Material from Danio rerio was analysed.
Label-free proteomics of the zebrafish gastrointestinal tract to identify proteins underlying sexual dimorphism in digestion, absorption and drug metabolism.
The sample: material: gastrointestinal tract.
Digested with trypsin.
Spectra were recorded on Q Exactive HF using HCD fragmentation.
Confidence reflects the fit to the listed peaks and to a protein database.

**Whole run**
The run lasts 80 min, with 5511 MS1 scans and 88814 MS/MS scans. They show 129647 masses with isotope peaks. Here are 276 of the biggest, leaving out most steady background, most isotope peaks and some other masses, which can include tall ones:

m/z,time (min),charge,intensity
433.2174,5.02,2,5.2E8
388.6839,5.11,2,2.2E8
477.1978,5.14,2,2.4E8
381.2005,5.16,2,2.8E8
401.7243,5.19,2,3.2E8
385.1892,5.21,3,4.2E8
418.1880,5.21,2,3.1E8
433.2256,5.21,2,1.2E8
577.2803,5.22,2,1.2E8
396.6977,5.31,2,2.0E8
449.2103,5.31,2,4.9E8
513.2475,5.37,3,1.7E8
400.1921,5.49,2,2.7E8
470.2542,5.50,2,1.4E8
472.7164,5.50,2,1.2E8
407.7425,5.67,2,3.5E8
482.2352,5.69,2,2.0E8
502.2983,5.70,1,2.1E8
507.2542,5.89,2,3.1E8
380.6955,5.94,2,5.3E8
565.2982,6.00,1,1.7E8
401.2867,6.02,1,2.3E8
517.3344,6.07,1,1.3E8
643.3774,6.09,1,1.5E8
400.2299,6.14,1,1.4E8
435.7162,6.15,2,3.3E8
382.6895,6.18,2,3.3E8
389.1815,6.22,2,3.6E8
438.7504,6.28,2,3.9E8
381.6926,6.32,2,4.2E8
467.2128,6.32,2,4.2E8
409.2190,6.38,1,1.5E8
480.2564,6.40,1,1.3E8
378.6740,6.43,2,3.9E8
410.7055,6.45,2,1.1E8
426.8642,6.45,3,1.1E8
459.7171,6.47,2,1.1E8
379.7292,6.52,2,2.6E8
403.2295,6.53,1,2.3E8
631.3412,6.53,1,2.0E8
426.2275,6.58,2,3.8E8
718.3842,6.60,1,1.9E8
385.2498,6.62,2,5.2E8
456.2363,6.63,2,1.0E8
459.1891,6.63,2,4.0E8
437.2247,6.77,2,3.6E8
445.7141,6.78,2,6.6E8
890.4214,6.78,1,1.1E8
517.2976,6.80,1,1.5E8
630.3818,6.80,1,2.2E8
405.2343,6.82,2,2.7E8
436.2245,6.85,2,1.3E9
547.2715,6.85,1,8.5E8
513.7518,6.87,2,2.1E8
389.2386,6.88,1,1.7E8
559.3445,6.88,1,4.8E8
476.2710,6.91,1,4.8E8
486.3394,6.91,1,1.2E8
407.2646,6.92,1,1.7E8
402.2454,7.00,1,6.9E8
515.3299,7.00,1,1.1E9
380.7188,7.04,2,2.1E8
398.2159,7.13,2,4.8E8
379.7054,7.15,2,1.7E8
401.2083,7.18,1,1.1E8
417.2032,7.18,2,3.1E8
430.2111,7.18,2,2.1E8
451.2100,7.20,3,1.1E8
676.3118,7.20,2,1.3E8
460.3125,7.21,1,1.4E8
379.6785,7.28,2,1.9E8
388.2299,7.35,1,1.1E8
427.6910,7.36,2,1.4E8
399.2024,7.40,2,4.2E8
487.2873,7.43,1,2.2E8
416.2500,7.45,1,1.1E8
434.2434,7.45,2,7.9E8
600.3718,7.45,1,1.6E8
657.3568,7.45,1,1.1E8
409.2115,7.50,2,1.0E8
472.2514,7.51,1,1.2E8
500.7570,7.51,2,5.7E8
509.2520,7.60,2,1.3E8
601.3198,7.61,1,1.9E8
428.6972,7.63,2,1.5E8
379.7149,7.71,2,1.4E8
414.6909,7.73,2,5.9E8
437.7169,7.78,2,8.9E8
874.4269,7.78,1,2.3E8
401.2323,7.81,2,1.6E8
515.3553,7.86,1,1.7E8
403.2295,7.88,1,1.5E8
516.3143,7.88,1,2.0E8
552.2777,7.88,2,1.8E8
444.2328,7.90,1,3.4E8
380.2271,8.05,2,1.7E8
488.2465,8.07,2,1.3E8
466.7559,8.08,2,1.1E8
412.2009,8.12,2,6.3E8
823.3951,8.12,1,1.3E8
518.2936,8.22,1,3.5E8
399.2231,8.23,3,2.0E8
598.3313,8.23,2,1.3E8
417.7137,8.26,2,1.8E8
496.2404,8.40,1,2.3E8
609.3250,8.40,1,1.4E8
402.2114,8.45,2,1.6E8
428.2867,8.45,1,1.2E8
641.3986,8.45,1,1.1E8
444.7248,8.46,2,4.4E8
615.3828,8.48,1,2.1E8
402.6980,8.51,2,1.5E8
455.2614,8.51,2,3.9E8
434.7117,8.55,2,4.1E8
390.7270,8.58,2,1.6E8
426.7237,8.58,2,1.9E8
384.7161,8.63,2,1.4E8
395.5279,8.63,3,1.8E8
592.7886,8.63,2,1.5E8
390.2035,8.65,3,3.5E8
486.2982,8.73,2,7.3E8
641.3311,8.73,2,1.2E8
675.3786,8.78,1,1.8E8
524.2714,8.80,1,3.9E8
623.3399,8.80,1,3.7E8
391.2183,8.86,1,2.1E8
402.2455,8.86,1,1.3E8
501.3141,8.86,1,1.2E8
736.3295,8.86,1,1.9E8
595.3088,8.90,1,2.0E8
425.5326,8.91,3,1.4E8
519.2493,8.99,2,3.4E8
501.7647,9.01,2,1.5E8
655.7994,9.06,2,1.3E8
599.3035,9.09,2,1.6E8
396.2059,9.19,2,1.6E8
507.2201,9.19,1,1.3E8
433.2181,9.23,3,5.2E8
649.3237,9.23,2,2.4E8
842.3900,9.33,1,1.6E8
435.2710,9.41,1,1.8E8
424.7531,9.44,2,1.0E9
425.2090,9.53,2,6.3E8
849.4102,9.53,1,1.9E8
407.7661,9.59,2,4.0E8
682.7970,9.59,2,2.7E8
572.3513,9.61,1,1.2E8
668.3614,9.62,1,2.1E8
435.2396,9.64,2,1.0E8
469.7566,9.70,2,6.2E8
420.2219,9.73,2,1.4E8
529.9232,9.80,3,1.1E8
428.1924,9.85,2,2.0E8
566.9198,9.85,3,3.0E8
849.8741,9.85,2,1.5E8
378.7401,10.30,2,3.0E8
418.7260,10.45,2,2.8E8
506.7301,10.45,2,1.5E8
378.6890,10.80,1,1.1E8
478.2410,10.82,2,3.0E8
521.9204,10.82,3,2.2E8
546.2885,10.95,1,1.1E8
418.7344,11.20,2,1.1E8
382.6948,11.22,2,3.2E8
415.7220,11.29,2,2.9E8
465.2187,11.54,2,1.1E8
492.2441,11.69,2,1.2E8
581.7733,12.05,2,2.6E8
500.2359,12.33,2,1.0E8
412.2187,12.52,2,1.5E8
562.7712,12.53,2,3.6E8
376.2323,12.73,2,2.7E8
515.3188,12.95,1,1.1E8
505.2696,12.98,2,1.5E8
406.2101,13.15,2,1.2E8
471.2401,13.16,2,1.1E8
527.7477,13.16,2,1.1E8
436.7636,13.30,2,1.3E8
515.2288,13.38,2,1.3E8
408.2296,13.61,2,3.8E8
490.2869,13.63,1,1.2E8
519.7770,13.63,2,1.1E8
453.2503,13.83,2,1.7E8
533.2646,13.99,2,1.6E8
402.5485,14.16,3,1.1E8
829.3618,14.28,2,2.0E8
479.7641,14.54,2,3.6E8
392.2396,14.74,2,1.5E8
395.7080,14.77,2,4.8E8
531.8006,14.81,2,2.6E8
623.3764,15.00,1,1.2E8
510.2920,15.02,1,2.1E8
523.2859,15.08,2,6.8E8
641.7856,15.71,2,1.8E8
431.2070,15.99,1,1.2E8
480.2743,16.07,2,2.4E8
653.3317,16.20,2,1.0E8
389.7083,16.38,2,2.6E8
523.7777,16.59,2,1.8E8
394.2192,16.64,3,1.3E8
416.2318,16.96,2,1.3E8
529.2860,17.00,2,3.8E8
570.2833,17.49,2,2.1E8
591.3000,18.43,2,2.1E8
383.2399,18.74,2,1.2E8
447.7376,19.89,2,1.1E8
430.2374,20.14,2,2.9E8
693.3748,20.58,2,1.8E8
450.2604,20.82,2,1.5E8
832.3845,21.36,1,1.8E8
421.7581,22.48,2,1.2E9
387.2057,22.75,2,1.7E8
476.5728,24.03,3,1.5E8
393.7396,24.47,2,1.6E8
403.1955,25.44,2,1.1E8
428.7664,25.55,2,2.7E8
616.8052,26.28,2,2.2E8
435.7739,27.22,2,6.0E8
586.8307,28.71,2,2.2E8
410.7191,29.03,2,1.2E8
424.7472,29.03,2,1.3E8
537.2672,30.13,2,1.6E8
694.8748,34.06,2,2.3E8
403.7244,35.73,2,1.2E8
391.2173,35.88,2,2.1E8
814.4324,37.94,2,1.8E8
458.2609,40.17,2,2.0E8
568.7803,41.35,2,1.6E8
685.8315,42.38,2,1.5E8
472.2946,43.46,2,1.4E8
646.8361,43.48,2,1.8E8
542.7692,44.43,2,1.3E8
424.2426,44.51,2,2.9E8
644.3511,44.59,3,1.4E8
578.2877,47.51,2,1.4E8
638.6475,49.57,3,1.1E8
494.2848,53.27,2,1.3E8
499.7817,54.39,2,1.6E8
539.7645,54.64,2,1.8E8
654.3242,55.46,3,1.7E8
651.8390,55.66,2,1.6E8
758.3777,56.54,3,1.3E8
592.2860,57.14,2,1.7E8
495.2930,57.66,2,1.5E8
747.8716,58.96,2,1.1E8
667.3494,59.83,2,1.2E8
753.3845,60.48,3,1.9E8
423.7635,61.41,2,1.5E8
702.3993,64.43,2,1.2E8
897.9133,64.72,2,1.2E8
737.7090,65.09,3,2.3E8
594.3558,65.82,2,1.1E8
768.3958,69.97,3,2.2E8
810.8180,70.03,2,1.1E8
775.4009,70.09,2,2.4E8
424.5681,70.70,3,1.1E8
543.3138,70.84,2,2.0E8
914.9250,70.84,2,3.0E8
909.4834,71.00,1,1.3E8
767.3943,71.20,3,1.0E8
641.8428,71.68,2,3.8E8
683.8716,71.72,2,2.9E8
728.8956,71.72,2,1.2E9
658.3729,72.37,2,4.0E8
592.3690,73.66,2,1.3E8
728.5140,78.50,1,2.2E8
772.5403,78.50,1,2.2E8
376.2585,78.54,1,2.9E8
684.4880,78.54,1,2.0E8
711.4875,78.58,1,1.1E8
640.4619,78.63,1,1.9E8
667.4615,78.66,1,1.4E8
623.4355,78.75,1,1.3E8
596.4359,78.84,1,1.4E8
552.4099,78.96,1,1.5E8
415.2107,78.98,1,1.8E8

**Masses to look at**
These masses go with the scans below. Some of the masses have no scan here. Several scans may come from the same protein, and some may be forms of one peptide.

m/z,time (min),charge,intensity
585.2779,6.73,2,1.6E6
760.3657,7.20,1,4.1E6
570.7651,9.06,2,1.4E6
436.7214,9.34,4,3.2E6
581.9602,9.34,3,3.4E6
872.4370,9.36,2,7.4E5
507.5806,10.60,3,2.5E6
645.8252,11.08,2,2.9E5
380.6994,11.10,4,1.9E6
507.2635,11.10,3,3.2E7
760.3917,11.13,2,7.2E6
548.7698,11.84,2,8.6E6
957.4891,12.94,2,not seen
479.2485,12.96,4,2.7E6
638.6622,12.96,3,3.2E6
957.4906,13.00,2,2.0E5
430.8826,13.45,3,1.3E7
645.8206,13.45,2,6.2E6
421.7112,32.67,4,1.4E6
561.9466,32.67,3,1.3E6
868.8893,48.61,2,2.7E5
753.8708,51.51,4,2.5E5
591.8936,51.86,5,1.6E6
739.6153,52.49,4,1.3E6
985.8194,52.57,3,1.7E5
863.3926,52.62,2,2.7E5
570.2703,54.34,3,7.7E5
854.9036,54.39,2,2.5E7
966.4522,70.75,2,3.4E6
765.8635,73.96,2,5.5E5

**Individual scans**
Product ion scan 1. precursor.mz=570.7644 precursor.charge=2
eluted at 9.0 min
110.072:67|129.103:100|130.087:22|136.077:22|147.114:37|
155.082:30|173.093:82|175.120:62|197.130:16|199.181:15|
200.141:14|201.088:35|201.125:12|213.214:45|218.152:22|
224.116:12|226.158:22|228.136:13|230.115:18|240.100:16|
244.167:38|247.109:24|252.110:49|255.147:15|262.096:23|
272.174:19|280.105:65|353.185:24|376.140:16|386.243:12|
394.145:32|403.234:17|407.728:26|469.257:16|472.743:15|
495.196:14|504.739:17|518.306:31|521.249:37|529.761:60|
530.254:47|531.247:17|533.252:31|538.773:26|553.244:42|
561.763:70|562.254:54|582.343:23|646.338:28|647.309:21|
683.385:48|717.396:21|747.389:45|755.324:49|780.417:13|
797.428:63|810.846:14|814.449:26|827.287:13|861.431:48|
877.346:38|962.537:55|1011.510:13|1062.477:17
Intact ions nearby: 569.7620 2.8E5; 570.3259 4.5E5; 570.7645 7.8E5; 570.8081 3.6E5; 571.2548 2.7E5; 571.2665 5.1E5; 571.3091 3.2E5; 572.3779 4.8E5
Assignment: [+27.9949]-NHNTINM[+15.9949]PR, fairly confident, 90%
Source protein: Sucrase-isomaltase, intestinal (si, A0AC58HWA7)
Interpreted peaks: H immonium = 110.072, y1 = 175.120, a2 = 252.110, y2-NH3 = 255.147, b2-H2O = 262.096, y2 = 272.174, b2 = 280.105, b3-H2O = 376.140, b3 = 394.145, y4-CH4SO = 469.257, b4 = 495.196, y4 = 533.252, p-H2O++ = 561.763, p-NH3++ = 562.254, y5-CH4SO = 582.343, y5 = 646.338, y6-CH4SO = 683.385, y6 = 747.389, y7-CH4SO = 797.428, y7 = 861.431

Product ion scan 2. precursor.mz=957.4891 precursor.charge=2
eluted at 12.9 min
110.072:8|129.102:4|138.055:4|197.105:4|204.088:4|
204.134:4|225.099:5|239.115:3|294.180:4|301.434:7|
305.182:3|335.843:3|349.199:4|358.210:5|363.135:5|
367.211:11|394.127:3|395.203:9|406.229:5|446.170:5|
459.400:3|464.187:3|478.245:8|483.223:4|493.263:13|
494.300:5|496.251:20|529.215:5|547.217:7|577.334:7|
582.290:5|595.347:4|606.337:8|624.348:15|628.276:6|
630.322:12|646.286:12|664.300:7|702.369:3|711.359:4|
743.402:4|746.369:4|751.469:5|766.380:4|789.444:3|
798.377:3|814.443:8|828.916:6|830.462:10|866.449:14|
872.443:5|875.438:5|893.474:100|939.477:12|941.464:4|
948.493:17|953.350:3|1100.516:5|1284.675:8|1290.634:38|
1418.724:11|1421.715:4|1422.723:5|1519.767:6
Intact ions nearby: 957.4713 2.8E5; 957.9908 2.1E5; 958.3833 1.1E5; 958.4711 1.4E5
Assignment: GLSHTKPTYDALHSTTGK, confident, 99%
Source protein: Sucrase-isomaltase, intestinal (si, A0AC58HWA7)
Interpreted peaks: H immonium = 110.072, y1-H2O = 129.102, internal-SH-CO = 197.105, y2 = 204.134, internal-SH = 225.099, internal-HT = 239.115, y3 = 305.182, a4 = 367.211, b4 = 395.203, y4 = 406.229, b5-H2O = 478.245, y5 = 493.263, b5 = 496.251, b6-H2O = 606.337, b6 = 624.348, y6 = 630.322, b13-H2O++ = 702.369, b13++ = 711.359, y7 = 743.402, b14-NH3++ = 746.369, y8 = 814.443, y15++ = 828.916, y16++ = 872.443, b17-H2O++ = 875.438, p-H2O++ = 948.493, b12 = 1284.675, y12 = 1290.634, y13 = 1418.724, b13 = 1421.715, b13 M+1 = 1422.723, y14 = 1519.767

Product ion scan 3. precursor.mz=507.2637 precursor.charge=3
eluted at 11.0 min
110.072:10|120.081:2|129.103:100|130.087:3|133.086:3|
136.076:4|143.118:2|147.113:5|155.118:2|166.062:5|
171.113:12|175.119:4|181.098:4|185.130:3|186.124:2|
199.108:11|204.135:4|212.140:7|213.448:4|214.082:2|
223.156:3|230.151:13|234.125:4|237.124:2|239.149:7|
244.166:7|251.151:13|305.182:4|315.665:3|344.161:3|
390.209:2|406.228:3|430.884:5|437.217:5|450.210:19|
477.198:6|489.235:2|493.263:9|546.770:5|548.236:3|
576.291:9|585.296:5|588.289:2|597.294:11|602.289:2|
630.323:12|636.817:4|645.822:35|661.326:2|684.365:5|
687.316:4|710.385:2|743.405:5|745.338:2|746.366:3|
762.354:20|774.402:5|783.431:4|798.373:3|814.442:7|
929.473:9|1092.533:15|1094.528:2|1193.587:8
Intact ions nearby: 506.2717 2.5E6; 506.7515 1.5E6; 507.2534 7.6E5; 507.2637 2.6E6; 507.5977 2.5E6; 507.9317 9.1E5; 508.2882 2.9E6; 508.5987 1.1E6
Against scan 2, the neutral mass is about 394.19 Da lighter. The peaks in common include that scan's y2, y3, y4, y5, y6, y7 and y8. Shifted by that mass: scan 2's b6 to 230.151 (b2 here).
Assignment: TKPTYDALHSTTGK, confident, 99%
Source protein: Sucrase-isomaltase, intestinal (si, A0AC58HWA7)
Interpreted peaks: H immonium = 110.072, y1-H2O = 129.103, y1-NH3 = 130.087, Y immonium = 136.076, y1 = 147.113, y2-H2O = 186.124, y2 = 204.135, b2-H2O = 212.140, b2 = 230.151, y3 = 305.182, y6++ = 315.665, y4 = 406.228, y12+++ = 430.884, b8-NH3++ = 437.217, internal-PTYD = 477.198, y5 = 493.263, y10++ = 546.770, internal-PTYDA = 548.236, y11-H2O++ = 588.289, y11++ = 597.294, y6 = 630.323, y12-H2O++ = 636.817, y12++ = 645.822, y7 = 743.405, y8 = 814.442, y9 = 929.473, y10 = 1092.533, y11 = 1193.587

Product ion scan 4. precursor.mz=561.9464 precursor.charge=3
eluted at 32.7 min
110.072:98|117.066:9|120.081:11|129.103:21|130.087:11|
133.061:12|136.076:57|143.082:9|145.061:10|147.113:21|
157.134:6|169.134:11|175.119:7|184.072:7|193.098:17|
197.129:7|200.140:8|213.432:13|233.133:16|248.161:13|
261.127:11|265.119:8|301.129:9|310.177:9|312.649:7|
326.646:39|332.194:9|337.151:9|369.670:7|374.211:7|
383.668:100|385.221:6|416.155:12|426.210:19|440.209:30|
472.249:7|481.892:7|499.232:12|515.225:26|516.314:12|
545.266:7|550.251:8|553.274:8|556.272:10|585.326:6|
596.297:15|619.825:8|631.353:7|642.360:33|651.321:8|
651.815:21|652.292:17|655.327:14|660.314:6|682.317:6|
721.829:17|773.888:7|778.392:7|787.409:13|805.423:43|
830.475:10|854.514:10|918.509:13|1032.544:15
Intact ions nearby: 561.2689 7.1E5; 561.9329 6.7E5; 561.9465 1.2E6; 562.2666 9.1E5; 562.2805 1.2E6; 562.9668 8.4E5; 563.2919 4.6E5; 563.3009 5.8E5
Assignment: HYDVHNLYGLSHTK, confident, 99%
Source protein: Sucrase-isomaltase, intestinal (si, A0AC58HWA7)
Interpreted peaks: H immonium = 110.072, y1-H2O = 129.103, y1-NH3 = 130.087, Y immonium = 136.076, y1 = 147.113, y2 = 248.161, b2 = 301.129, b5++ = 326.646, b6++ = 383.668, y3 = 385.221, b3 = 416.155, b7++ = 440.209, y4 = 472.249, b4 = 515.225, b9++ = 550.251, p-NH3+++ = 556.272, y6 = 642.360, b5 = 652.292, y13++ = 773.888, y7-H2O = 787.409, y7 = 805.423, y8 = 918.509, y9 = 1032.544

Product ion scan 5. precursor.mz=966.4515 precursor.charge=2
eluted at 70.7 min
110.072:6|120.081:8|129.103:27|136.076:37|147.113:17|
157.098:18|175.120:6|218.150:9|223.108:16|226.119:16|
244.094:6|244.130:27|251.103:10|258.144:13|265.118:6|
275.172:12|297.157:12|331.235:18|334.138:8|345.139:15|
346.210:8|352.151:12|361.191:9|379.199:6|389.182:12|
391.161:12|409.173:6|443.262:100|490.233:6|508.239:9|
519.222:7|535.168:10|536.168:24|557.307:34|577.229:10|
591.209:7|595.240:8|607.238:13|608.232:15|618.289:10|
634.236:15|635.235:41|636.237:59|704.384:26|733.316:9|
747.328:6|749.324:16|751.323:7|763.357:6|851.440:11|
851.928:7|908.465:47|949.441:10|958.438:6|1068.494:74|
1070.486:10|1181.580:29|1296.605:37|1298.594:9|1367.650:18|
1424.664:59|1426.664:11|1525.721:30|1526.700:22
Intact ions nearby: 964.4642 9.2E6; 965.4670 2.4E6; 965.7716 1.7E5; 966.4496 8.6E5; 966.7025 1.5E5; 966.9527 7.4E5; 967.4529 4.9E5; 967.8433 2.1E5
Assignment: GVSYTGADIC[+57.0215]GFFNPAQK, confident, 99%
Source protein: Sucrase-isomaltase, intestinal (si, A0AC58HWA7)
Interpreted peaks: F immonium = 120.081, a2 = 129.103, Y immonium = 136.076, y1 = 147.113, b2 = 157.098, internal-SY-CO = 223.108, b3-H2O = 226.119, internal-GAD = 244.094, b3 = 244.130, internal-SY = 251.103, y2-NH3 = 258.144, internal-YT = 265.118, y2 = 275.172, internal-PAQ = 297.157, internal-SYT-H2O = 334.138, internal-TGAD = 345.139, y3 = 346.210, internal-SYT = 352.151, b4-H2O = 389.182, internal-SYTG = 409.173, y4 = 443.262, b5-H2O = 490.233, b5 = 508.239, y5 = 557.307, b7-H2O = 618.289, b8-H2O = 733.316, b8 = 751.323, y14++ = 763.357, y7 = 851.440, y8 = 908.465, y9 = 1068.494, y10 = 1181.580, y11 = 1296.605, y12 = 1367.650, y13 = 1424.664, y14 = 1525.721

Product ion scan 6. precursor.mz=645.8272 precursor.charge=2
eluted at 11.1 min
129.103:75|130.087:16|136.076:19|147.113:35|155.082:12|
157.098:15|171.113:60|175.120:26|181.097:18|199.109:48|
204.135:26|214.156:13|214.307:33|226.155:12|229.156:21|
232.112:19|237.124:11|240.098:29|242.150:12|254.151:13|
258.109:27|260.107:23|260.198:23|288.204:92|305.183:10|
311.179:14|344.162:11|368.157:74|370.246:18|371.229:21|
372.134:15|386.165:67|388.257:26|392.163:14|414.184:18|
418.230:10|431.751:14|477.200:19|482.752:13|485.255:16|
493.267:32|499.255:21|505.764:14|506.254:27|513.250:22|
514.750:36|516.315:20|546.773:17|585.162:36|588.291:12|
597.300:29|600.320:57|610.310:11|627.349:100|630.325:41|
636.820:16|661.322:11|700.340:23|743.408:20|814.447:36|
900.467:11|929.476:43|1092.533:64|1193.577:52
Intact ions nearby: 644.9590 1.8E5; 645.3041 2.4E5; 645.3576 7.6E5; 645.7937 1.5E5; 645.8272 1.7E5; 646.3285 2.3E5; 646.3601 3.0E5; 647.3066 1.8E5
Against scan 3, the neutral mass is about 229.13 Da lighter. Shared peaks include that scan's y6, y7, y8, y9, y10, y10++, y11 and y11++.
Assignment: PTYDALHSTTGK, fairly confident, 90%
Source protein: Sucrase-isomaltase, intestinal (si, A0AC58HWA7)
Interpreted peaks: y1-H2O = 129.103, y1-NH3 = 130.087, Y immonium = 136.076, y1 = 147.113, a2 = 171.113, b2-H2O = 181.097, b2 = 199.109, y2 = 204.135, y3 = 305.183, b3-H2O = 344.162, b4 = 477.200, y5 = 493.267, y10++ = 546.773, y11-H2O++ = 588.291, y11++ = 597.300, y6 = 630.325, p-H2O++ = 636.820, b6 = 661.322, y7 = 743.408, y8 = 814.447, y9 = 929.476, y10 = 1092.533, y11 = 1193.577

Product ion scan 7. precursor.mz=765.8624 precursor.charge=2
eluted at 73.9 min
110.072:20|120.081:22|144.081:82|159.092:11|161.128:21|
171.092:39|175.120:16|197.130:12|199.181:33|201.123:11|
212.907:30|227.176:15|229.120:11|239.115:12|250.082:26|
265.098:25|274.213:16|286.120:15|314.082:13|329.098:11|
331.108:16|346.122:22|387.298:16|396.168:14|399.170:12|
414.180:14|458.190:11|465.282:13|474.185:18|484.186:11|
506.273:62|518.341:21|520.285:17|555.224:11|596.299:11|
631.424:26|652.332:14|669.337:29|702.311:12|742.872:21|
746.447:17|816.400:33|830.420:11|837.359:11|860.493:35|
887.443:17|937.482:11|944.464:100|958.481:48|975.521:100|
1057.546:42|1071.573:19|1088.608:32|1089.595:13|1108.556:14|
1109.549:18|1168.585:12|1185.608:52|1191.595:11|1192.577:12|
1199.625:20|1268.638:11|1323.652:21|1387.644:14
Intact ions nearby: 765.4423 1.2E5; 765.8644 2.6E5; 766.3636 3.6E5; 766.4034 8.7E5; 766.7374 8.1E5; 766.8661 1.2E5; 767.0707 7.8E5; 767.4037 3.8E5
Assignment: [+27.9949]-WMQLGAFYPFSR, fairly confident, 85% or something else, doubtful, 15%
Source protein: Sucrase-isomaltase, intestinal (si, A0AC58HWA7)
Interpreted peaks: F immonium = 120.081, W immonium = 159.092, y1 = 175.120, b2 = 346.122, b3 = 474.185, y4 = 506.273, y5 = 669.337, y6 = 816.400, y7 = 887.443, y8 = 944.464, y9 = 1057.546, y10-NH3 = 1168.585, y10 = 1185.608

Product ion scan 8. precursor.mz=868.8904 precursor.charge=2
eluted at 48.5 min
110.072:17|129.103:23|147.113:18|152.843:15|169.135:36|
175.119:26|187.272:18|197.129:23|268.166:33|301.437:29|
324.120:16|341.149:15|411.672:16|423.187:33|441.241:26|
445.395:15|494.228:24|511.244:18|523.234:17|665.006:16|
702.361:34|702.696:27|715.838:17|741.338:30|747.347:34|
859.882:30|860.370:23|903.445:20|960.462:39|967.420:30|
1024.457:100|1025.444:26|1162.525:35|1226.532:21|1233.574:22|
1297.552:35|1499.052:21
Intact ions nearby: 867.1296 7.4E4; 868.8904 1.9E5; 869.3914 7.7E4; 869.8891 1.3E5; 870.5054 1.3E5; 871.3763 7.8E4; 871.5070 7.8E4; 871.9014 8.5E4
Assignment: QDPVAW[+15.9949]GPEFANM[+15.9949]SR, fairly confident, 90%
Source protein: Sucrase-isomaltase, intestinal (si, A0AC58HWA7)
Interpreted peaks: internal-PV-CO = 169.135, y1 = 175.119, internal-PV = 197.129, internal-PVA = 268.166, b3-NH3 = 324.120, b3 = 341.149, b4-NH3 = 423.187, b5-NH3 = 494.228, b5 = 511.244, y4 = 523.234, y6 = 741.338, y13++ = 747.347, p-H2O++ = 859.882, p-NH3++ = 860.370, y9-CH4SO = 960.462, y8 = 967.420, y9 = 1024.457, y10-CH4SO = 1162.525, y10 = 1226.532, y11-CH4SO = 1233.574, y11 = 1297.552

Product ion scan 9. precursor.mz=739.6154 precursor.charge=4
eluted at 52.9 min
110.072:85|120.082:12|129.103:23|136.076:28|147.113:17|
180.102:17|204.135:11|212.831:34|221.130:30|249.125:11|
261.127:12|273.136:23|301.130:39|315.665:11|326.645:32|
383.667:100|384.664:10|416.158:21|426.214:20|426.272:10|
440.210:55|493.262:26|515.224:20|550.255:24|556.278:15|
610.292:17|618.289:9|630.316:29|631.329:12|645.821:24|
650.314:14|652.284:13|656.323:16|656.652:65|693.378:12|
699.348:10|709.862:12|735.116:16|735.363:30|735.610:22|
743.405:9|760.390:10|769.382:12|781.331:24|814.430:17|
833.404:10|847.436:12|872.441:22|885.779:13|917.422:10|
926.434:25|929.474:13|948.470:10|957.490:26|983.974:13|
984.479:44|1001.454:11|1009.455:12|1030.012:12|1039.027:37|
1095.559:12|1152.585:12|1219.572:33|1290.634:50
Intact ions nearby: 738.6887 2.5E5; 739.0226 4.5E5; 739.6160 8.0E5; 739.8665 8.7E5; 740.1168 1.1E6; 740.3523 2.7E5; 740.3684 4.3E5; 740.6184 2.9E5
Compared with scan 2, the neutral mass is about 1041.47 Da heavier. Shared peaks include that scan's y2, y5, y6, y7, y12 and y16++.
Assignment: HYDVHNLYGLSHTKPTYDALHSTTGK, confident, 99%
Source protein: Sucrase-isomaltase, intestinal (si, A0AC58HWA7)
Interpreted peaks: H immonium = 110.072, y1-H2O = 129.103, Y immonium = 136.076, y1 = 147.113, y2 = 204.135, a2 = 273.136, b2 = 301.130, y6++ = 315.665, b5++ = 326.645, b6++ = 383.667, b3 = 416.158, b7++ = 440.210, y5 = 493.262, b4 = 515.224, b9++ = 550.255, y6 = 630.316, y12++ = 645.821, b11++ = 650.314, b5 = 652.284, y13++ = 709.862, p-H2O++++ = 735.116, p-NH3++++ = 735.363, p-NH3++++ M+1 = 735.610, y7 = 743.405, y14++ = 760.390, b14++ = 833.404, y23+++ = 847.436, y16++ = 872.441, y24+++ = 885.779, y9 = 929.474, y18++ = 957.490, y19-H2O++ = 1030.012, y19++ = 1039.027, y20++ = 1095.559, y21++ = 1152.585, y12 = 1290.634

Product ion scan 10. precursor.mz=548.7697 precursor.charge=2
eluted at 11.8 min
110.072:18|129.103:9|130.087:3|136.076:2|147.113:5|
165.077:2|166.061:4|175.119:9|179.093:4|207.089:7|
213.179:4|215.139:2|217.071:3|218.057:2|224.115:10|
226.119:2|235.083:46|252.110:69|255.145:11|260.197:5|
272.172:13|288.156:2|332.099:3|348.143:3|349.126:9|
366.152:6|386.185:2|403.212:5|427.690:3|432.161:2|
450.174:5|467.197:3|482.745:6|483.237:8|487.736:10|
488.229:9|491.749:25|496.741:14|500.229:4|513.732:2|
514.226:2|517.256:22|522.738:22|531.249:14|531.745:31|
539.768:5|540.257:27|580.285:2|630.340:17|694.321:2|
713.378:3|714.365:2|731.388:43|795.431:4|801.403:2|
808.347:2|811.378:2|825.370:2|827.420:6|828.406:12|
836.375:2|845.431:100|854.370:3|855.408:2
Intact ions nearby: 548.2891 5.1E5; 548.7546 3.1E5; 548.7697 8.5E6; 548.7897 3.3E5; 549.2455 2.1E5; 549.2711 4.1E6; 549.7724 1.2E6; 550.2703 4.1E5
Assignment: NHNTINMPR, confident, 99%
Source protein: Sucrase-isomaltase, intestinal (si, A0AC58HWA7)
Interpreted peaks: H immonium = 110.072, y1 = 175.119, internal-TI = 215.139, a2 = 224.115, b2-NH3 = 235.083, b2 = 252.110, y2-NH3 = 255.145, y2 = 272.172, b3-H2O = 348.143, b3-NH3 = 349.126, b3 = 366.152, y3-NH3 = 386.185, y3 = 403.212, b4-NH3 = 450.174, b4 = 467.197, y8-H2O++ = 482.745, y8-NH3++ = 483.237, y8++ = 491.749, y4-NH3 = 500.229, y4 = 517.256, p-H2O++ = 539.768, p-NH3++ = 540.257, b5 = 580.285, y5 = 630.340, b6 = 694.321, y6-H2O = 713.378, y6-NH3 = 714.365, y6 = 731.388, b7-NH3 = 808.347, b7 = 825.370, y7-H2O = 827.420, y7-NH3 = 828.406, y7 = 845.431

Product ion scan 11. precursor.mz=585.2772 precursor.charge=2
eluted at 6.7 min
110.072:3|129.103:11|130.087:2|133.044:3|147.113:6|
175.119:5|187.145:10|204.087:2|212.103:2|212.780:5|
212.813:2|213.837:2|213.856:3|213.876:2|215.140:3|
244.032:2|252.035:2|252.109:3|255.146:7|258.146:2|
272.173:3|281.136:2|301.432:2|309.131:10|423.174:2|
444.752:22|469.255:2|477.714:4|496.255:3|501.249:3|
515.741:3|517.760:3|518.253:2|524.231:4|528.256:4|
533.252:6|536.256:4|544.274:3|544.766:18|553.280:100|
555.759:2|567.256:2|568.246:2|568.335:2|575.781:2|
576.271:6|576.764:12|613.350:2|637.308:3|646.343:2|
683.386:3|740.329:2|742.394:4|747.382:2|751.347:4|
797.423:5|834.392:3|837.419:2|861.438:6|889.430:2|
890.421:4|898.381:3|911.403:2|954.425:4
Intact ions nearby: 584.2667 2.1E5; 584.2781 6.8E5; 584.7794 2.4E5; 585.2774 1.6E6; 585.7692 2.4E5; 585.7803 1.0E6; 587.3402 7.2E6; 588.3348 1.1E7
Against scan 1, the neutral mass is about 29.03 Da heavier. Shared peaks include that scan's y1, y2, y4, y5, y6 and y7. Moved by the same mass: that scan's b2 to 309.131, b3 to 423.174.
Assignment: NH[+57.0215]NTINM[+15.9949]PR, leaning, 75% or something else, doubtful, 25%
Source protein: Sucrase-isomaltase, intestinal (si, A0AC58HWA7), if the peptide is right
Interpreted peaks: H immonium = 110.072, y1 = 175.119, y2-NH3 = 255.146, y2 = 272.173, a2 = 281.136, b2 = 309.131, b3 = 423.174, y4-CH4SO = 469.255, y8-CH4SO++ = 496.255, y8++ = 528.256, y4 = 533.252, p-CH4SO++ = 553.280, p-H2O++ = 576.271, p-NH3++ = 576.764, b5 = 637.308, y5 = 646.343, y6-CH4SO = 683.386, y6 = 747.382, b6 = 751.347, y7-CH4SO = 797.423, b7-CH4SO = 834.392, y7 = 861.438, b7 = 898.381

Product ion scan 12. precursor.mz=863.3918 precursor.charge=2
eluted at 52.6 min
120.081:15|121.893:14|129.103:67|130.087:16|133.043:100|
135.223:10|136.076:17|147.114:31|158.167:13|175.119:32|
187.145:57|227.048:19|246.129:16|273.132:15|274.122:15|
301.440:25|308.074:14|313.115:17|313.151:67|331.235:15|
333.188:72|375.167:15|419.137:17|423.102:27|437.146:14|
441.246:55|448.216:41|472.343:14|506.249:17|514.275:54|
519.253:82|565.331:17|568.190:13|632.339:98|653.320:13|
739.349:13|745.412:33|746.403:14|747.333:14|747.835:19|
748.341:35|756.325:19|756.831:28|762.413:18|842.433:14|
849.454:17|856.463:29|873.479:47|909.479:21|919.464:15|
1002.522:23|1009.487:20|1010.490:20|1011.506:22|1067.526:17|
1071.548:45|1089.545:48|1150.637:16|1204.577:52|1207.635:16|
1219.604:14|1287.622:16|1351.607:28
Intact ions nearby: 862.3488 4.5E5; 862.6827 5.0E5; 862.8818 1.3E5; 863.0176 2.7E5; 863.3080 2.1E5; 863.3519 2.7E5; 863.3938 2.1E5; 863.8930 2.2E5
Assignment: TLC[+57.0215]M[+15.9949]N[+0.9840]SEQILADGTR, confident, 99%
Source protein: Sucrase-isomaltase, intestinal (si, A0AC58HWA7)
Interpreted peaks: C(cam) immonium = 133.043, y1 = 175.119, a2 = 187.145, internal-LC[+57.0215]-CO = 246.129, internal-LC[+57.0215] = 274.122, internal-C[+57.0215]M[+15.9949] = 308.074, y3 = 333.188, b3 = 375.167, internal-C[+57.0215]M[+15.9949]N[+0.9840] = 423.102, y4 = 448.216, y5 = 519.253, y6 = 632.339, y7 = 745.412, y13-H2O++ = 747.333, y13-H2O++ M+1 = 747.835, y13++ = 756.325, y13++ M+1 = 756.831, y8-NH3 = 856.463, y8 = 873.479, y9 = 1002.522, y10-H2O = 1071.548, y10 = 1089.545, y11 = 1204.577, y12-CH4SO = 1287.622, y12 = 1351.607

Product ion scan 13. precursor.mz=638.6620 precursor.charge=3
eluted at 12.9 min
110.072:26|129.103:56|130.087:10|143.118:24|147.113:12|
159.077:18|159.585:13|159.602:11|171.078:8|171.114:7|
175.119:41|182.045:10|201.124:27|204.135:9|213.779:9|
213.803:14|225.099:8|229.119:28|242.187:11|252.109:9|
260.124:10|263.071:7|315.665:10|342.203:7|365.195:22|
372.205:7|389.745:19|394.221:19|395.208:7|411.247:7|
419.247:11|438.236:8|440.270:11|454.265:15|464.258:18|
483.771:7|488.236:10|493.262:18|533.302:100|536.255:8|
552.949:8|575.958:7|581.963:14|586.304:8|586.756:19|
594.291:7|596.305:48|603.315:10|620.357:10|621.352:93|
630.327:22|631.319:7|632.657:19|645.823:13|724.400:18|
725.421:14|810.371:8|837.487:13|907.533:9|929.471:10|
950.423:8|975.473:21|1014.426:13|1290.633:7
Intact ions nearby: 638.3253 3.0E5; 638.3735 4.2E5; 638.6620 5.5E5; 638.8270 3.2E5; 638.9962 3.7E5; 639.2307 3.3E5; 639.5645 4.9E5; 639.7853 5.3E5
Same neutral mass as scan 2, at another charge and at about the same time. The peaks in common include scan 2's b4, y2, y5, y6 and y12.
Assignment: GLSHTKPTYDALHSTTGK, confident, 99%
Source protein: Sucrase-isomaltase, intestinal (si, A0AC58HWA7)
Interpreted peaks: H immonium = 110.072, y1-H2O = 129.103, y1-NH3 = 130.087, a2 = 143.118, y1 = 147.113, b2 = 171.114, y2 = 204.135, y6++ = 315.665, y7++ = 372.205, b4 = 395.208, y5 = 493.262, y15+++ = 552.949, y16+++ = 581.963, y6 = 630.327, p-H2O+++ = 632.657, y12++ = 645.823, y9 = 929.471, y12 = 1290.633

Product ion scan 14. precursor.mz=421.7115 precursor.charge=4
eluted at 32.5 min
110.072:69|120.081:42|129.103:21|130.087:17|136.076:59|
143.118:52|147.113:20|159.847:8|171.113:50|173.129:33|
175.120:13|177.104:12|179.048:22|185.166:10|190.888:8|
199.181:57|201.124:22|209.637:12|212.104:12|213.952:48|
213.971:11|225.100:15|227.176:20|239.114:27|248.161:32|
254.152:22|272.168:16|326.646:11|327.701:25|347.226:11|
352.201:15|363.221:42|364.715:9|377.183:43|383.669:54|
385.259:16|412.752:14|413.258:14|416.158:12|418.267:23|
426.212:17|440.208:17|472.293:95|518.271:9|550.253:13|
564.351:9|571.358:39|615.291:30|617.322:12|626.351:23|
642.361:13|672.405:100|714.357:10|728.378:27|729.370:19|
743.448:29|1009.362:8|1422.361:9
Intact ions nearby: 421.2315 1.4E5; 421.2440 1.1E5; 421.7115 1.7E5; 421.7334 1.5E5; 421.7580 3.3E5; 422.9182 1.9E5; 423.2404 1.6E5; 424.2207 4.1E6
Same neutral mass as scan 4, at another charge and at about the same time. Shared peaks include scan 4's b3, b5++, b6++, b7++, b9++, y1, y2 and y6.
Assignment: HYDVHNLYGLSHTK, confident, 99%
Source protein: Sucrase-isomaltase, intestinal (si, A0AC58HWA7)
Interpreted peaks: H immonium = 110.072, y1-H2O = 129.103, y1-NH3 = 130.087, Y immonium = 136.076, y1 = 147.113, y2 = 248.161, b5++ = 326.646, b6++ = 383.669, b3 = 416.158, b7++ = 440.208, b9++ = 550.253, y6 = 642.361

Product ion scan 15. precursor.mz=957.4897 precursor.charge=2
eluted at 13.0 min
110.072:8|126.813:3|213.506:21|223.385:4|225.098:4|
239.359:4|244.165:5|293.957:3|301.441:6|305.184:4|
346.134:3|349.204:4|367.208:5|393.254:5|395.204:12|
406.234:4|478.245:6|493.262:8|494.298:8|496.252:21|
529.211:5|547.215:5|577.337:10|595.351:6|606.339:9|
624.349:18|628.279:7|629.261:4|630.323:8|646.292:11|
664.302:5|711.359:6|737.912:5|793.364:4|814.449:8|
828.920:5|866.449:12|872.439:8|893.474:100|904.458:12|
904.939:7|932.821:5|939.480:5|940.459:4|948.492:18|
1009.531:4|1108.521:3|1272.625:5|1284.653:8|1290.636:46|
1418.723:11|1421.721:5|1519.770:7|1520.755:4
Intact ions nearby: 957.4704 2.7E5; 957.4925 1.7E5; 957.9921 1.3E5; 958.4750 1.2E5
The same neutral mass as scan 13, at another charge and at about the same time. Recurring here: scan 13's b4, y5, y6 and y12.
Assignment: GLSHTKPTYDALHSTTGK, confident, 99%
Source protein: Sucrase-isomaltase, intestinal (si, A0AC58HWA7)
Interpreted peaks: H immonium = 110.072, internal-SH = 225.098, y3 = 305.184, a4 = 367.208, b4 = 395.204, y4 = 406.234, b5-H2O = 478.245, y5 = 493.262, b5 = 496.252, b6-H2O = 606.339, b6 = 624.349, y6 = 630.323, b13++ = 711.359, y8 = 814.449, y15++ = 828.920, y16++ = 872.439, p-H2O++ = 948.492, y12-H2O = 1272.625, b12 = 1284.653, y12 = 1290.636, y13 = 1418.723, b13 = 1421.721, y14 = 1519.770

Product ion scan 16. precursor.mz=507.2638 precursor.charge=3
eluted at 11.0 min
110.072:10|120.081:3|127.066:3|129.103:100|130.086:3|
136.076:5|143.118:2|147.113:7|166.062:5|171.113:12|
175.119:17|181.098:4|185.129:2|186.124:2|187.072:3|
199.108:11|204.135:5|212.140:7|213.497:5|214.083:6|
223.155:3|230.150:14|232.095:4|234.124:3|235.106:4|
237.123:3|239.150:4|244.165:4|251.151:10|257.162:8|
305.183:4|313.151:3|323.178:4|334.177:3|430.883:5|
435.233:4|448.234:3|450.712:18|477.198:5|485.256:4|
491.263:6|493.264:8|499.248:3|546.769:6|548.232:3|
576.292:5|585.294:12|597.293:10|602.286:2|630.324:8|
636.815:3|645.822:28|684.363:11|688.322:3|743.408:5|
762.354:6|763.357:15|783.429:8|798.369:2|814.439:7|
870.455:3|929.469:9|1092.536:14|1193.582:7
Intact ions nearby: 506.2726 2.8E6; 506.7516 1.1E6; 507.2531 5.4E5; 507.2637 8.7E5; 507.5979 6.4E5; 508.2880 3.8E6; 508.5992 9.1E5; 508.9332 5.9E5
Same precursor as scan 3 and at about the same time. Recurring here: scan 3's y8, y9, y10, y10++, y11, y11++, y12++ and y12+++.
Assignment: TKPTYDALHSTTGK, confident, 99%
Source protein: Sucrase-isomaltase, intestinal (si, A0AC58HWA7)
Interpreted peaks: H immonium = 110.072, y1-H2O = 129.103, y1-NH3 = 130.086, Y immonium = 136.076, y1 = 147.113, y2-H2O = 186.124, y2 = 204.135, b2-H2O = 212.140, b2 = 230.150, y3 = 305.183, y12+++ = 430.883, internal-PTYD = 477.198, y5 = 493.264, y10++ = 546.769, internal-PTYDA = 548.232, y11++ = 597.293, y6 = 630.324, y12-H2O++ = 636.815, y12++ = 645.822, y7 = 743.408, y8 = 814.439, y9 = 929.469, y10 = 1092.536, y11 = 1193.582

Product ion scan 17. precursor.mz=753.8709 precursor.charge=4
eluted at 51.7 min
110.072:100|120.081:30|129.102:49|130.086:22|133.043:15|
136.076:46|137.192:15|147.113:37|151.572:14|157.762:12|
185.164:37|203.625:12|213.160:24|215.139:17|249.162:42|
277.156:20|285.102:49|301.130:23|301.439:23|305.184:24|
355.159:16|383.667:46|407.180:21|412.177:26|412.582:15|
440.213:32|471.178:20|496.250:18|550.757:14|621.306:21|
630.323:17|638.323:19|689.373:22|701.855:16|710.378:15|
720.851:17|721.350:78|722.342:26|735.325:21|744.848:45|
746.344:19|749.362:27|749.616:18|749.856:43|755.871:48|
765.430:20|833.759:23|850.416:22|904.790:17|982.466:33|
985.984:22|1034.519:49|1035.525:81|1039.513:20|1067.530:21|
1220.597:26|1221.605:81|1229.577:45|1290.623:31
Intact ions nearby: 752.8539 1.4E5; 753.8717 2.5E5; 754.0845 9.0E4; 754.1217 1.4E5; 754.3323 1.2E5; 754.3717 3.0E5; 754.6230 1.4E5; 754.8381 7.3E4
Assignment: HYDVHNLYGLSH[+57.0215]TKPTYDALHSTTGK, doubtful, 20% or HYDVHNLYGLSHTK[+57.0215]PTYDALHSTTGK, doubtful, 10% or something else, leaning, 70%
Source protein: Sucrase-isomaltase, intestinal (si, A0AC58HWA7), if the peptide is right
Interpreted peaks, taking the likeliest candidate: H immonium = 110.072, y1-H2O = 129.102, y1-NH3 = 130.086, Y immonium = 136.076, y1 = 147.113, b2 = 301.130, y3 = 305.184, b6++ = 383.667, b7++ = 440.213, internal-LSH[+57.0215]T = 496.250, y6 = 630.323, p-H2O++++ = 749.362, p-NH3++++ = 749.616, y24+++ = 904.790, y18++ = 985.984, y19++ = 1067.530, y12 = 1290.623

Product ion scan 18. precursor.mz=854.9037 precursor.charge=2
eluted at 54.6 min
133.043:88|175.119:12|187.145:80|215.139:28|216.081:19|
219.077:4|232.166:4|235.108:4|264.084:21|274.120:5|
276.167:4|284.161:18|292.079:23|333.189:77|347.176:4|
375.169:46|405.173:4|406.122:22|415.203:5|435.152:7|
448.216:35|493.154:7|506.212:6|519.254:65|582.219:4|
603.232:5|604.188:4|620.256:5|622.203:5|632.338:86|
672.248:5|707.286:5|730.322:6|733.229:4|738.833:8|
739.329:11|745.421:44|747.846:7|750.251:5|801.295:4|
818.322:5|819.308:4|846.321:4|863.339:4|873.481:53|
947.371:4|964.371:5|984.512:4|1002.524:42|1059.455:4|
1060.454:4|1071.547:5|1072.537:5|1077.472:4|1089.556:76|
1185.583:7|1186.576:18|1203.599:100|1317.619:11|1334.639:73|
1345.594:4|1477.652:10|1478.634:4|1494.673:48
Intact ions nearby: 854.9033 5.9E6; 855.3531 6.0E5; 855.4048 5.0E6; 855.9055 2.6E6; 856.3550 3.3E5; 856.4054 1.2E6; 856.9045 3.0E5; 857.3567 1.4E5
Relative to scan 12, this peptide measures about 16.98 Da lighter. Recurring here: scan 12's y3, y4, y5, y6, y7, y8, y9 and y10. Shifted by that mass, divided by the ion's charge: scan 12's y12 to 1334.639, y13++ to 747.846.
Assignment: TLC[+57.0215]MNSEQILADGTR, confident, 99%
Source protein: Sucrase-isomaltase, intestinal (si, A0AC58HWA7)
Interpreted peaks: C(cam) immonium = 133.043, y1 = 175.119, a2 = 187.145, b2 = 215.139, internal-C[+57.0215]M-CO = 264.084, internal-LC[+57.0215] = 274.120, y2 = 276.167, internal-C[+57.0215]M = 292.079, y3 = 333.189, a3 = 347.176, b3 = 375.169, internal-C[+57.0215]MN = 406.122, y4 = 448.216, internal-C[+57.0215]MNS = 493.154, b4 = 506.212, y5 = 519.254, b5-NH3 = 603.232, b5 = 620.256, y6 = 632.338, b6 = 707.286, y13-H2O++ = 738.833, y13-NH3++ = 739.329, y7 = 745.421, y13++ = 747.846, b7-H2O = 818.322, b7-NH3 = 819.308, y8 = 873.481, y9-H2O = 984.512, y9 = 1002.524, b9-H2O = 1059.455, b9-NH3 = 1060.454, y10-H2O = 1071.547, y10-NH3 = 1072.537, b9 = 1077.472, y10 = 1089.556, y11-H2O = 1185.583, y11-NH3 = 1186.576, y11 = 1203.599, y12-NH3 = 1317.619, y12 = 1334.639, y13-NH3 = 1477.652, y13 = 1494.673

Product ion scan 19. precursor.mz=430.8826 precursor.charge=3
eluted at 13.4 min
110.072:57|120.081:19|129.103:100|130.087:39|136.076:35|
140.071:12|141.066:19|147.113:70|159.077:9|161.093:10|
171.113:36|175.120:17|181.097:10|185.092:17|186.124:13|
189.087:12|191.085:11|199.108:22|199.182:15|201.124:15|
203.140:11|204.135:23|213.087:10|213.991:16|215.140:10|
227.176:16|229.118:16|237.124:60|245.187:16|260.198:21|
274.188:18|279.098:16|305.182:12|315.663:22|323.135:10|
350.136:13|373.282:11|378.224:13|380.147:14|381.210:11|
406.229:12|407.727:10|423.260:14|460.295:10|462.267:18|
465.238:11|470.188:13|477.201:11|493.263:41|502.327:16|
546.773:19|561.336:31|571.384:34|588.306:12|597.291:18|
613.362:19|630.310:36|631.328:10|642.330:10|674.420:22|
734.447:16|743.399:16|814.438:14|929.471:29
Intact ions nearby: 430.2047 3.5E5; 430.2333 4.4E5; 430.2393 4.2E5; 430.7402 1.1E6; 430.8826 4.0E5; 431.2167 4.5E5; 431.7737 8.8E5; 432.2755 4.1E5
The same neutral mass as scan 6, in a different charge state, but 2 min later. Recurring here: scan 6's y3, y5, y6, y7, y8, y9, y10++ and y11++.
Assignment: PTYDALHSTTGK, confident, 99%
Source protein: Sucrase-isomaltase, intestinal (si, A0AC58HWA7)
Interpreted peaks: H immonium = 110.072, y1-H2O = 129.103, y1-NH3 = 130.087, Y immonium = 136.076, internal-TG-H2O = 141.066, y1 = 147.113, internal-TG = 159.077, internal-ST-CO = 161.093, a2 = 171.113, b2-H2O = 181.097, y2-H2O = 186.124, internal-ST = 189.087, b2 = 199.108, y2 = 204.135, internal-YD = 279.098, y3 = 305.182, y6++ = 315.663, internal-YDA = 350.136, internal-TYD = 380.147, y4 = 406.229, y8++ = 407.727, y9++ = 465.238, b4 = 477.201, y5 = 493.263, y10++ = 546.773, y11++ = 597.291, y6 = 630.310, y7 = 743.399, y8 = 814.438, y9 = 929.471

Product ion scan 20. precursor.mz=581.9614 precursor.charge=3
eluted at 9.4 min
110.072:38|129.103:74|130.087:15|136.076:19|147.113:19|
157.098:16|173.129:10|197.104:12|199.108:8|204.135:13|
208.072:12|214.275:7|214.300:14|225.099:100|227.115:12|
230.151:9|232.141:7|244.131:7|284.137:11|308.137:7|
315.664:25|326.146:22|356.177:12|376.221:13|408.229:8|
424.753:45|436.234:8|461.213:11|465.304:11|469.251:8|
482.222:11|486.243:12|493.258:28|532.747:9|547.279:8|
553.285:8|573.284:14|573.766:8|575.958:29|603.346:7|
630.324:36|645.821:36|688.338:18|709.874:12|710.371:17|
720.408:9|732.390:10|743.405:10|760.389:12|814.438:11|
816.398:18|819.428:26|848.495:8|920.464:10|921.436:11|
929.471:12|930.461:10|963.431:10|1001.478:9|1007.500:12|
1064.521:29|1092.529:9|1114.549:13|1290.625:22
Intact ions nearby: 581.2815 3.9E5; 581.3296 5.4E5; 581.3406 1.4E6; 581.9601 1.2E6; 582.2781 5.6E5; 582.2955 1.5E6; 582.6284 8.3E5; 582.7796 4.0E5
Against scan 2, the neutral mass is about 170.10 Da lighter. Shared peaks include scan 2's y2, y5, y6, y7, y8 and y12. Shifted by that mass: scan 2's b4 to 225.099 (b2 here), b5 to 326.146 (b3 here), b12 to 1114.549 (b10 here).
Assignment: SHTKPTYDALHSTTGK, confident, 99%
Source protein: Sucrase-isomaltase, intestinal (si, A0AC58HWA7)
Interpreted peaks: H immonium = 110.072, y1-H2O = 129.103, y1-NH3 = 130.087, Y immonium = 136.076, y1 = 147.113, a2 = 197.104, internal-PT = 199.108, y2 = 204.135, b2 = 225.099, internal-TK = 230.151, b3-H2O = 308.137, y6++ = 315.664, b3 = 326.146, b4-H2O = 436.234, y5 = 493.258, p-H2O+++ = 575.958, y6 = 630.324, y12++ = 645.821, y13++ = 709.874, y13++ M+1 = 710.371, y7 = 743.405, y14++ = 760.389, y8 = 814.438, y9 = 929.471, b9 = 1001.478, y10 = 1092.529, b10 = 1114.549, y12 = 1290.625

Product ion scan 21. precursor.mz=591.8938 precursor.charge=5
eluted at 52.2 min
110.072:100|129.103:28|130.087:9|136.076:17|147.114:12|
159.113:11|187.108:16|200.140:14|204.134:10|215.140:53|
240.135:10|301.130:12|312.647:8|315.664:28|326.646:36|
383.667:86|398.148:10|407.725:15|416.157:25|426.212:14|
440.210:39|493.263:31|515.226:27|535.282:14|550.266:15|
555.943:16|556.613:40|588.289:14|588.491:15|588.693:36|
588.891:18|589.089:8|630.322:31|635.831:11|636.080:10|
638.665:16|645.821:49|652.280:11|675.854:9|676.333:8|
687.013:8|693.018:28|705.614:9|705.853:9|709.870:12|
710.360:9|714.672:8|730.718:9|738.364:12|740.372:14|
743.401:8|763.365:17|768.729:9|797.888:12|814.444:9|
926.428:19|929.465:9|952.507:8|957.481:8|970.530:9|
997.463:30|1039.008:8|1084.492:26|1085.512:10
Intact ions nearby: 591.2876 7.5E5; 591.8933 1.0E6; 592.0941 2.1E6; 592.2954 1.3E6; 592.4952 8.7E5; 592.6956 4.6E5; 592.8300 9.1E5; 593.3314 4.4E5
Same neutral mass as scan 9, in a different charge state. Shared peaks include scan 9's y5, y6, y6++, y7, y9, y12++, y13++ and y18++.
Assignment: HYDVHNLYGLSHTKPTYDALHSTTGK, confident, 99%
Source protein: Sucrase-isomaltase, intestinal (si, A0AC58HWA7)
Interpreted peaks: H immonium = 110.072, y1-H2O = 129.103, y1-NH3 = 130.087, Y immonium = 136.076, y1 = 147.114, y2-NH3 = 187.108, y2 = 204.134, b2 = 301.130, y6++ = 315.664, b5++ = 326.646, b6++ = 383.667, b3-H2O = 398.148, y8++ = 407.725, b3 = 416.157, b7++ = 440.210, y5 = 493.263, b4 = 515.226, b14+++ = 555.943, b15+++ = 588.289, p-NH3^5 = 588.491, p-NH3^5 M+1 = 588.693, p-NH3^5 M+2 = 588.891, p-NH3^5 M+3 = 589.089, y6 = 630.322, y18+++ = 638.665, y12++ = 645.821, b5 = 652.280, b17+++ = 676.333, y19+++ = 693.018, y13++ = 709.870, b18+++ = 714.672, y20+++ = 730.718, y7 = 743.401, y21+++ = 768.729, y8 = 814.444, y9 = 929.465, y18++ = 957.481

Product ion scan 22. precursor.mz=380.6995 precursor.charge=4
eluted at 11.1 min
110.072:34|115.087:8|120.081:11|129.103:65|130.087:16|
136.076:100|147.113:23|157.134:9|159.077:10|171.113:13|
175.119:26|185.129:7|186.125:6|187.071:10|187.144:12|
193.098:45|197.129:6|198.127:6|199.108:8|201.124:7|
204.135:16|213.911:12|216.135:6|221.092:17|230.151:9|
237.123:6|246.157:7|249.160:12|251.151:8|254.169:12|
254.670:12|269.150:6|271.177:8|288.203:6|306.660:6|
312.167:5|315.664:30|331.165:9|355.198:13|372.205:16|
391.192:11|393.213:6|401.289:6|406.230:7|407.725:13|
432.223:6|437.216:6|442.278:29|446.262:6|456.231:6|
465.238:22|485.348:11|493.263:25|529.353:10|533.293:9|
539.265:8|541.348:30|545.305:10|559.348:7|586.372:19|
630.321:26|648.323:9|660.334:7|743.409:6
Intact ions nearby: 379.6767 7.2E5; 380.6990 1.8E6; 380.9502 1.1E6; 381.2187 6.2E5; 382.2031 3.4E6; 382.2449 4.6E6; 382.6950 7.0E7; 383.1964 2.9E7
Same neutral mass as scan 3, in a different charge state and at about the same time. Recurring here: scan 3's b2, y1, y2, y4, y5, y6, y6++ and y7.
Assignment: TKPTYDALHSTTGK, confident, 99%
Source protein: Sucrase-isomaltase, intestinal (si, A0AC58HWA7)
Interpreted peaks: H immonium = 110.072, y1-H2O = 129.103, y1-NH3 = 130.087, Y immonium = 136.076, y1 = 147.113, y2-H2O = 186.125, y2 = 204.135, b2 = 230.151, y6-H2O++ = 306.660, y6++ = 315.664, y7++ = 372.205, y4 = 406.230, y8++ = 407.725, internal-DALH = 437.216, y9-H2O++ = 456.231, y9++ = 465.238, y5 = 493.263, y6 = 630.321, y7 = 743.409

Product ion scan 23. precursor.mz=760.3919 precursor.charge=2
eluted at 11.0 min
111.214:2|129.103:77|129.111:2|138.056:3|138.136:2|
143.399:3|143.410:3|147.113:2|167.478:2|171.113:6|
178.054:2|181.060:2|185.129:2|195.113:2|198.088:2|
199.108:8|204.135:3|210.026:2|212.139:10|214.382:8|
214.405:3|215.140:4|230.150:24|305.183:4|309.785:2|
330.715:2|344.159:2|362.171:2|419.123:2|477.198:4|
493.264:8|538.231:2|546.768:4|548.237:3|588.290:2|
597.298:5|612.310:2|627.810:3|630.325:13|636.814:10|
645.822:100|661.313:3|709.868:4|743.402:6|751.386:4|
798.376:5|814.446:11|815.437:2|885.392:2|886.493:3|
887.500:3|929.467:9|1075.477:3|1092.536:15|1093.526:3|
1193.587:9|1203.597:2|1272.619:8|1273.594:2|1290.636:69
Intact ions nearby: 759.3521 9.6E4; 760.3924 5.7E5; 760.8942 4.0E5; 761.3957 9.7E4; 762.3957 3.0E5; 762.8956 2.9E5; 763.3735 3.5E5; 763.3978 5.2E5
Same neutral mass as scan 3, at another charge and at about the same time. The peaks in common include scan 3's y7, y8, y9, y10, y10++, y11, y11++ and y12++.
Assignment: TKPTYDALHSTTGK, confident, 99%
Source protein: Sucrase-isomaltase, intestinal (si, A0AC58HWA7)
Interpreted peaks: y1-H2O = 129.103, y1 = 147.113, internal-PT-CO = 171.113, internal-AL = 185.129, internal-PT = 199.108, y2 = 204.135, b2-H2O = 212.139, b2 = 230.150, y3 = 305.183, internal-PTY-H2O = 344.159, internal-PTY = 362.171, internal-PTYD = 477.198, y5 = 493.264, y10++ = 546.768, internal-PTYDA = 548.237, y11-H2O++ = 588.290, y11++ = 597.298, y6-H2O = 612.310, y6 = 630.325, y12-H2O++ = 636.814, y12++ = 645.822, y13++ = 709.868, y7 = 743.402, p-H2O++ = 751.386, y8 = 814.446, y9 = 929.467, y10 = 1092.536, y11 = 1193.587, y12-H2O = 1272.619, y12 = 1290.636

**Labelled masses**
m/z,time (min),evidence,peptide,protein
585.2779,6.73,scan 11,NH[+57.0215]NTINM[+15.9949]PR (uncertain),"Sucrase-isomaltase, intestinal (A0AC58HWA7), if the peptide is right"
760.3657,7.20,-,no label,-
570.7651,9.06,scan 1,[+27.9949]-NHNTINM[+15.9949]PR,"Sucrase-isomaltase, intestinal (A0AC58HWA7)"
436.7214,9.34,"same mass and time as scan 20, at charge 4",SHTKPTYDALHSTTGK,"Sucrase-isomaltase, intestinal (A0AC58HWA7)"
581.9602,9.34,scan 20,SHTKPTYDALHSTTGK,"Sucrase-isomaltase, intestinal (A0AC58HWA7)"
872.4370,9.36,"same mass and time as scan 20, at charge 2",SHTKPTYDALHSTTGK,"Sucrase-isomaltase, intestinal (A0AC58HWA7)"
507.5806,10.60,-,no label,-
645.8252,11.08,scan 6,PTYDALHSTTGK,"Sucrase-isomaltase, intestinal (A0AC58HWA7)"
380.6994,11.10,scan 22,TKPTYDALHSTTGK,"Sucrase-isomaltase, intestinal (A0AC58HWA7)"
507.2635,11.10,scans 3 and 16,TKPTYDALHSTTGK,"Sucrase-isomaltase, intestinal (A0AC58HWA7)"
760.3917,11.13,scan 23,TKPTYDALHSTTGK,"Sucrase-isomaltase, intestinal (A0AC58HWA7)"
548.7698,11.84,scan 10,NHNTINMPR,"Sucrase-isomaltase, intestinal (A0AC58HWA7)"
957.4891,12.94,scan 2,GLSHTKPTYDALHSTTGK,"Sucrase-isomaltase, intestinal (A0AC58HWA7)"
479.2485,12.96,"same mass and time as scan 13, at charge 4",GLSHTKPTYDALHSTTGK,"Sucrase-isomaltase, intestinal (A0AC58HWA7)"
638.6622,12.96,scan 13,GLSHTKPTYDALHSTTGK,"Sucrase-isomaltase, intestinal (A0AC58HWA7)"
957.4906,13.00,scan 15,GLSHTKPTYDALHSTTGK,"Sucrase-isomaltase, intestinal (A0AC58HWA7)"
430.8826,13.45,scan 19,PTYDALHSTTGK,"Sucrase-isomaltase, intestinal (A0AC58HWA7)"
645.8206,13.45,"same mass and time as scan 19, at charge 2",PTYDALHSTTGK,"Sucrase-isomaltase, intestinal (A0AC58HWA7)"
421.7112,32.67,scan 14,HYDVHNLYGLSHTK,"Sucrase-isomaltase, intestinal (A0AC58HWA7)"
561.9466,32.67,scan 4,HYDVHNLYGLSHTK,"Sucrase-isomaltase, intestinal (A0AC58HWA7)"
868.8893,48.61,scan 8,QDPVAW[+15.9949]GPEFANM[+15.9949]SR,"Sucrase-isomaltase, intestinal (A0AC58HWA7)"
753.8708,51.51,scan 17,HYDVHNLYGLSH[+57.0215]TKPTYDALHSTTGK (only a guess),"Sucrase-isomaltase, intestinal (A0AC58HWA7), if the peptide is right"
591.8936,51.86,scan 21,HYDVHNLYGLSHTKPTYDALHSTTGK,"Sucrase-isomaltase, intestinal (A0AC58HWA7)"
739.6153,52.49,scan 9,HYDVHNLYGLSHTKPTYDALHSTTGK,"Sucrase-isomaltase, intestinal (A0AC58HWA7)"
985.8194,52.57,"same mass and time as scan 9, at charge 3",HYDVHNLYGLSHTKPTYDALHSTTGK,"Sucrase-isomaltase, intestinal (A0AC58HWA7)"
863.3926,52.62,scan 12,TLC[+57.0215]M[+15.9949]N[+0.9840]SEQILADGTR,"Sucrase-isomaltase, intestinal (A0AC58HWA7)"
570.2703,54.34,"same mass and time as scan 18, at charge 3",TLC[+57.0215]MNSEQILADGTR,"Sucrase-isomaltase, intestinal (A0AC58HWA7)"
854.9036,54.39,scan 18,TLC[+57.0215]MNSEQILADGTR,"Sucrase-isomaltase, intestinal (A0AC58HWA7)"
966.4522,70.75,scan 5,GVSYTGADIC[+57.0215]GFFNPAQK,"Sucrase-isomaltase, intestinal (A0AC58HWA7)"
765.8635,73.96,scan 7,[+27.9949]-WMQLGAFYPFSR,"Sucrase-isomaltase, intestinal (A0AC58HWA7)"

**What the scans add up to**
- Scans 1, 2, 3, 4, 5, 6, 7, 8, 9, 10, 12, 13, 14, 15, 16, 18, 19, 20, 21, 22 and 23: 11 peptides of Sucrase-isomaltase, intestinal (si, A0AC58HWA7). These scans cover residues 1418-1432, 1435-1460, 1505-1522 and 1528-1563 of its 1809 residues. Scans 11 and 17 may belong here too.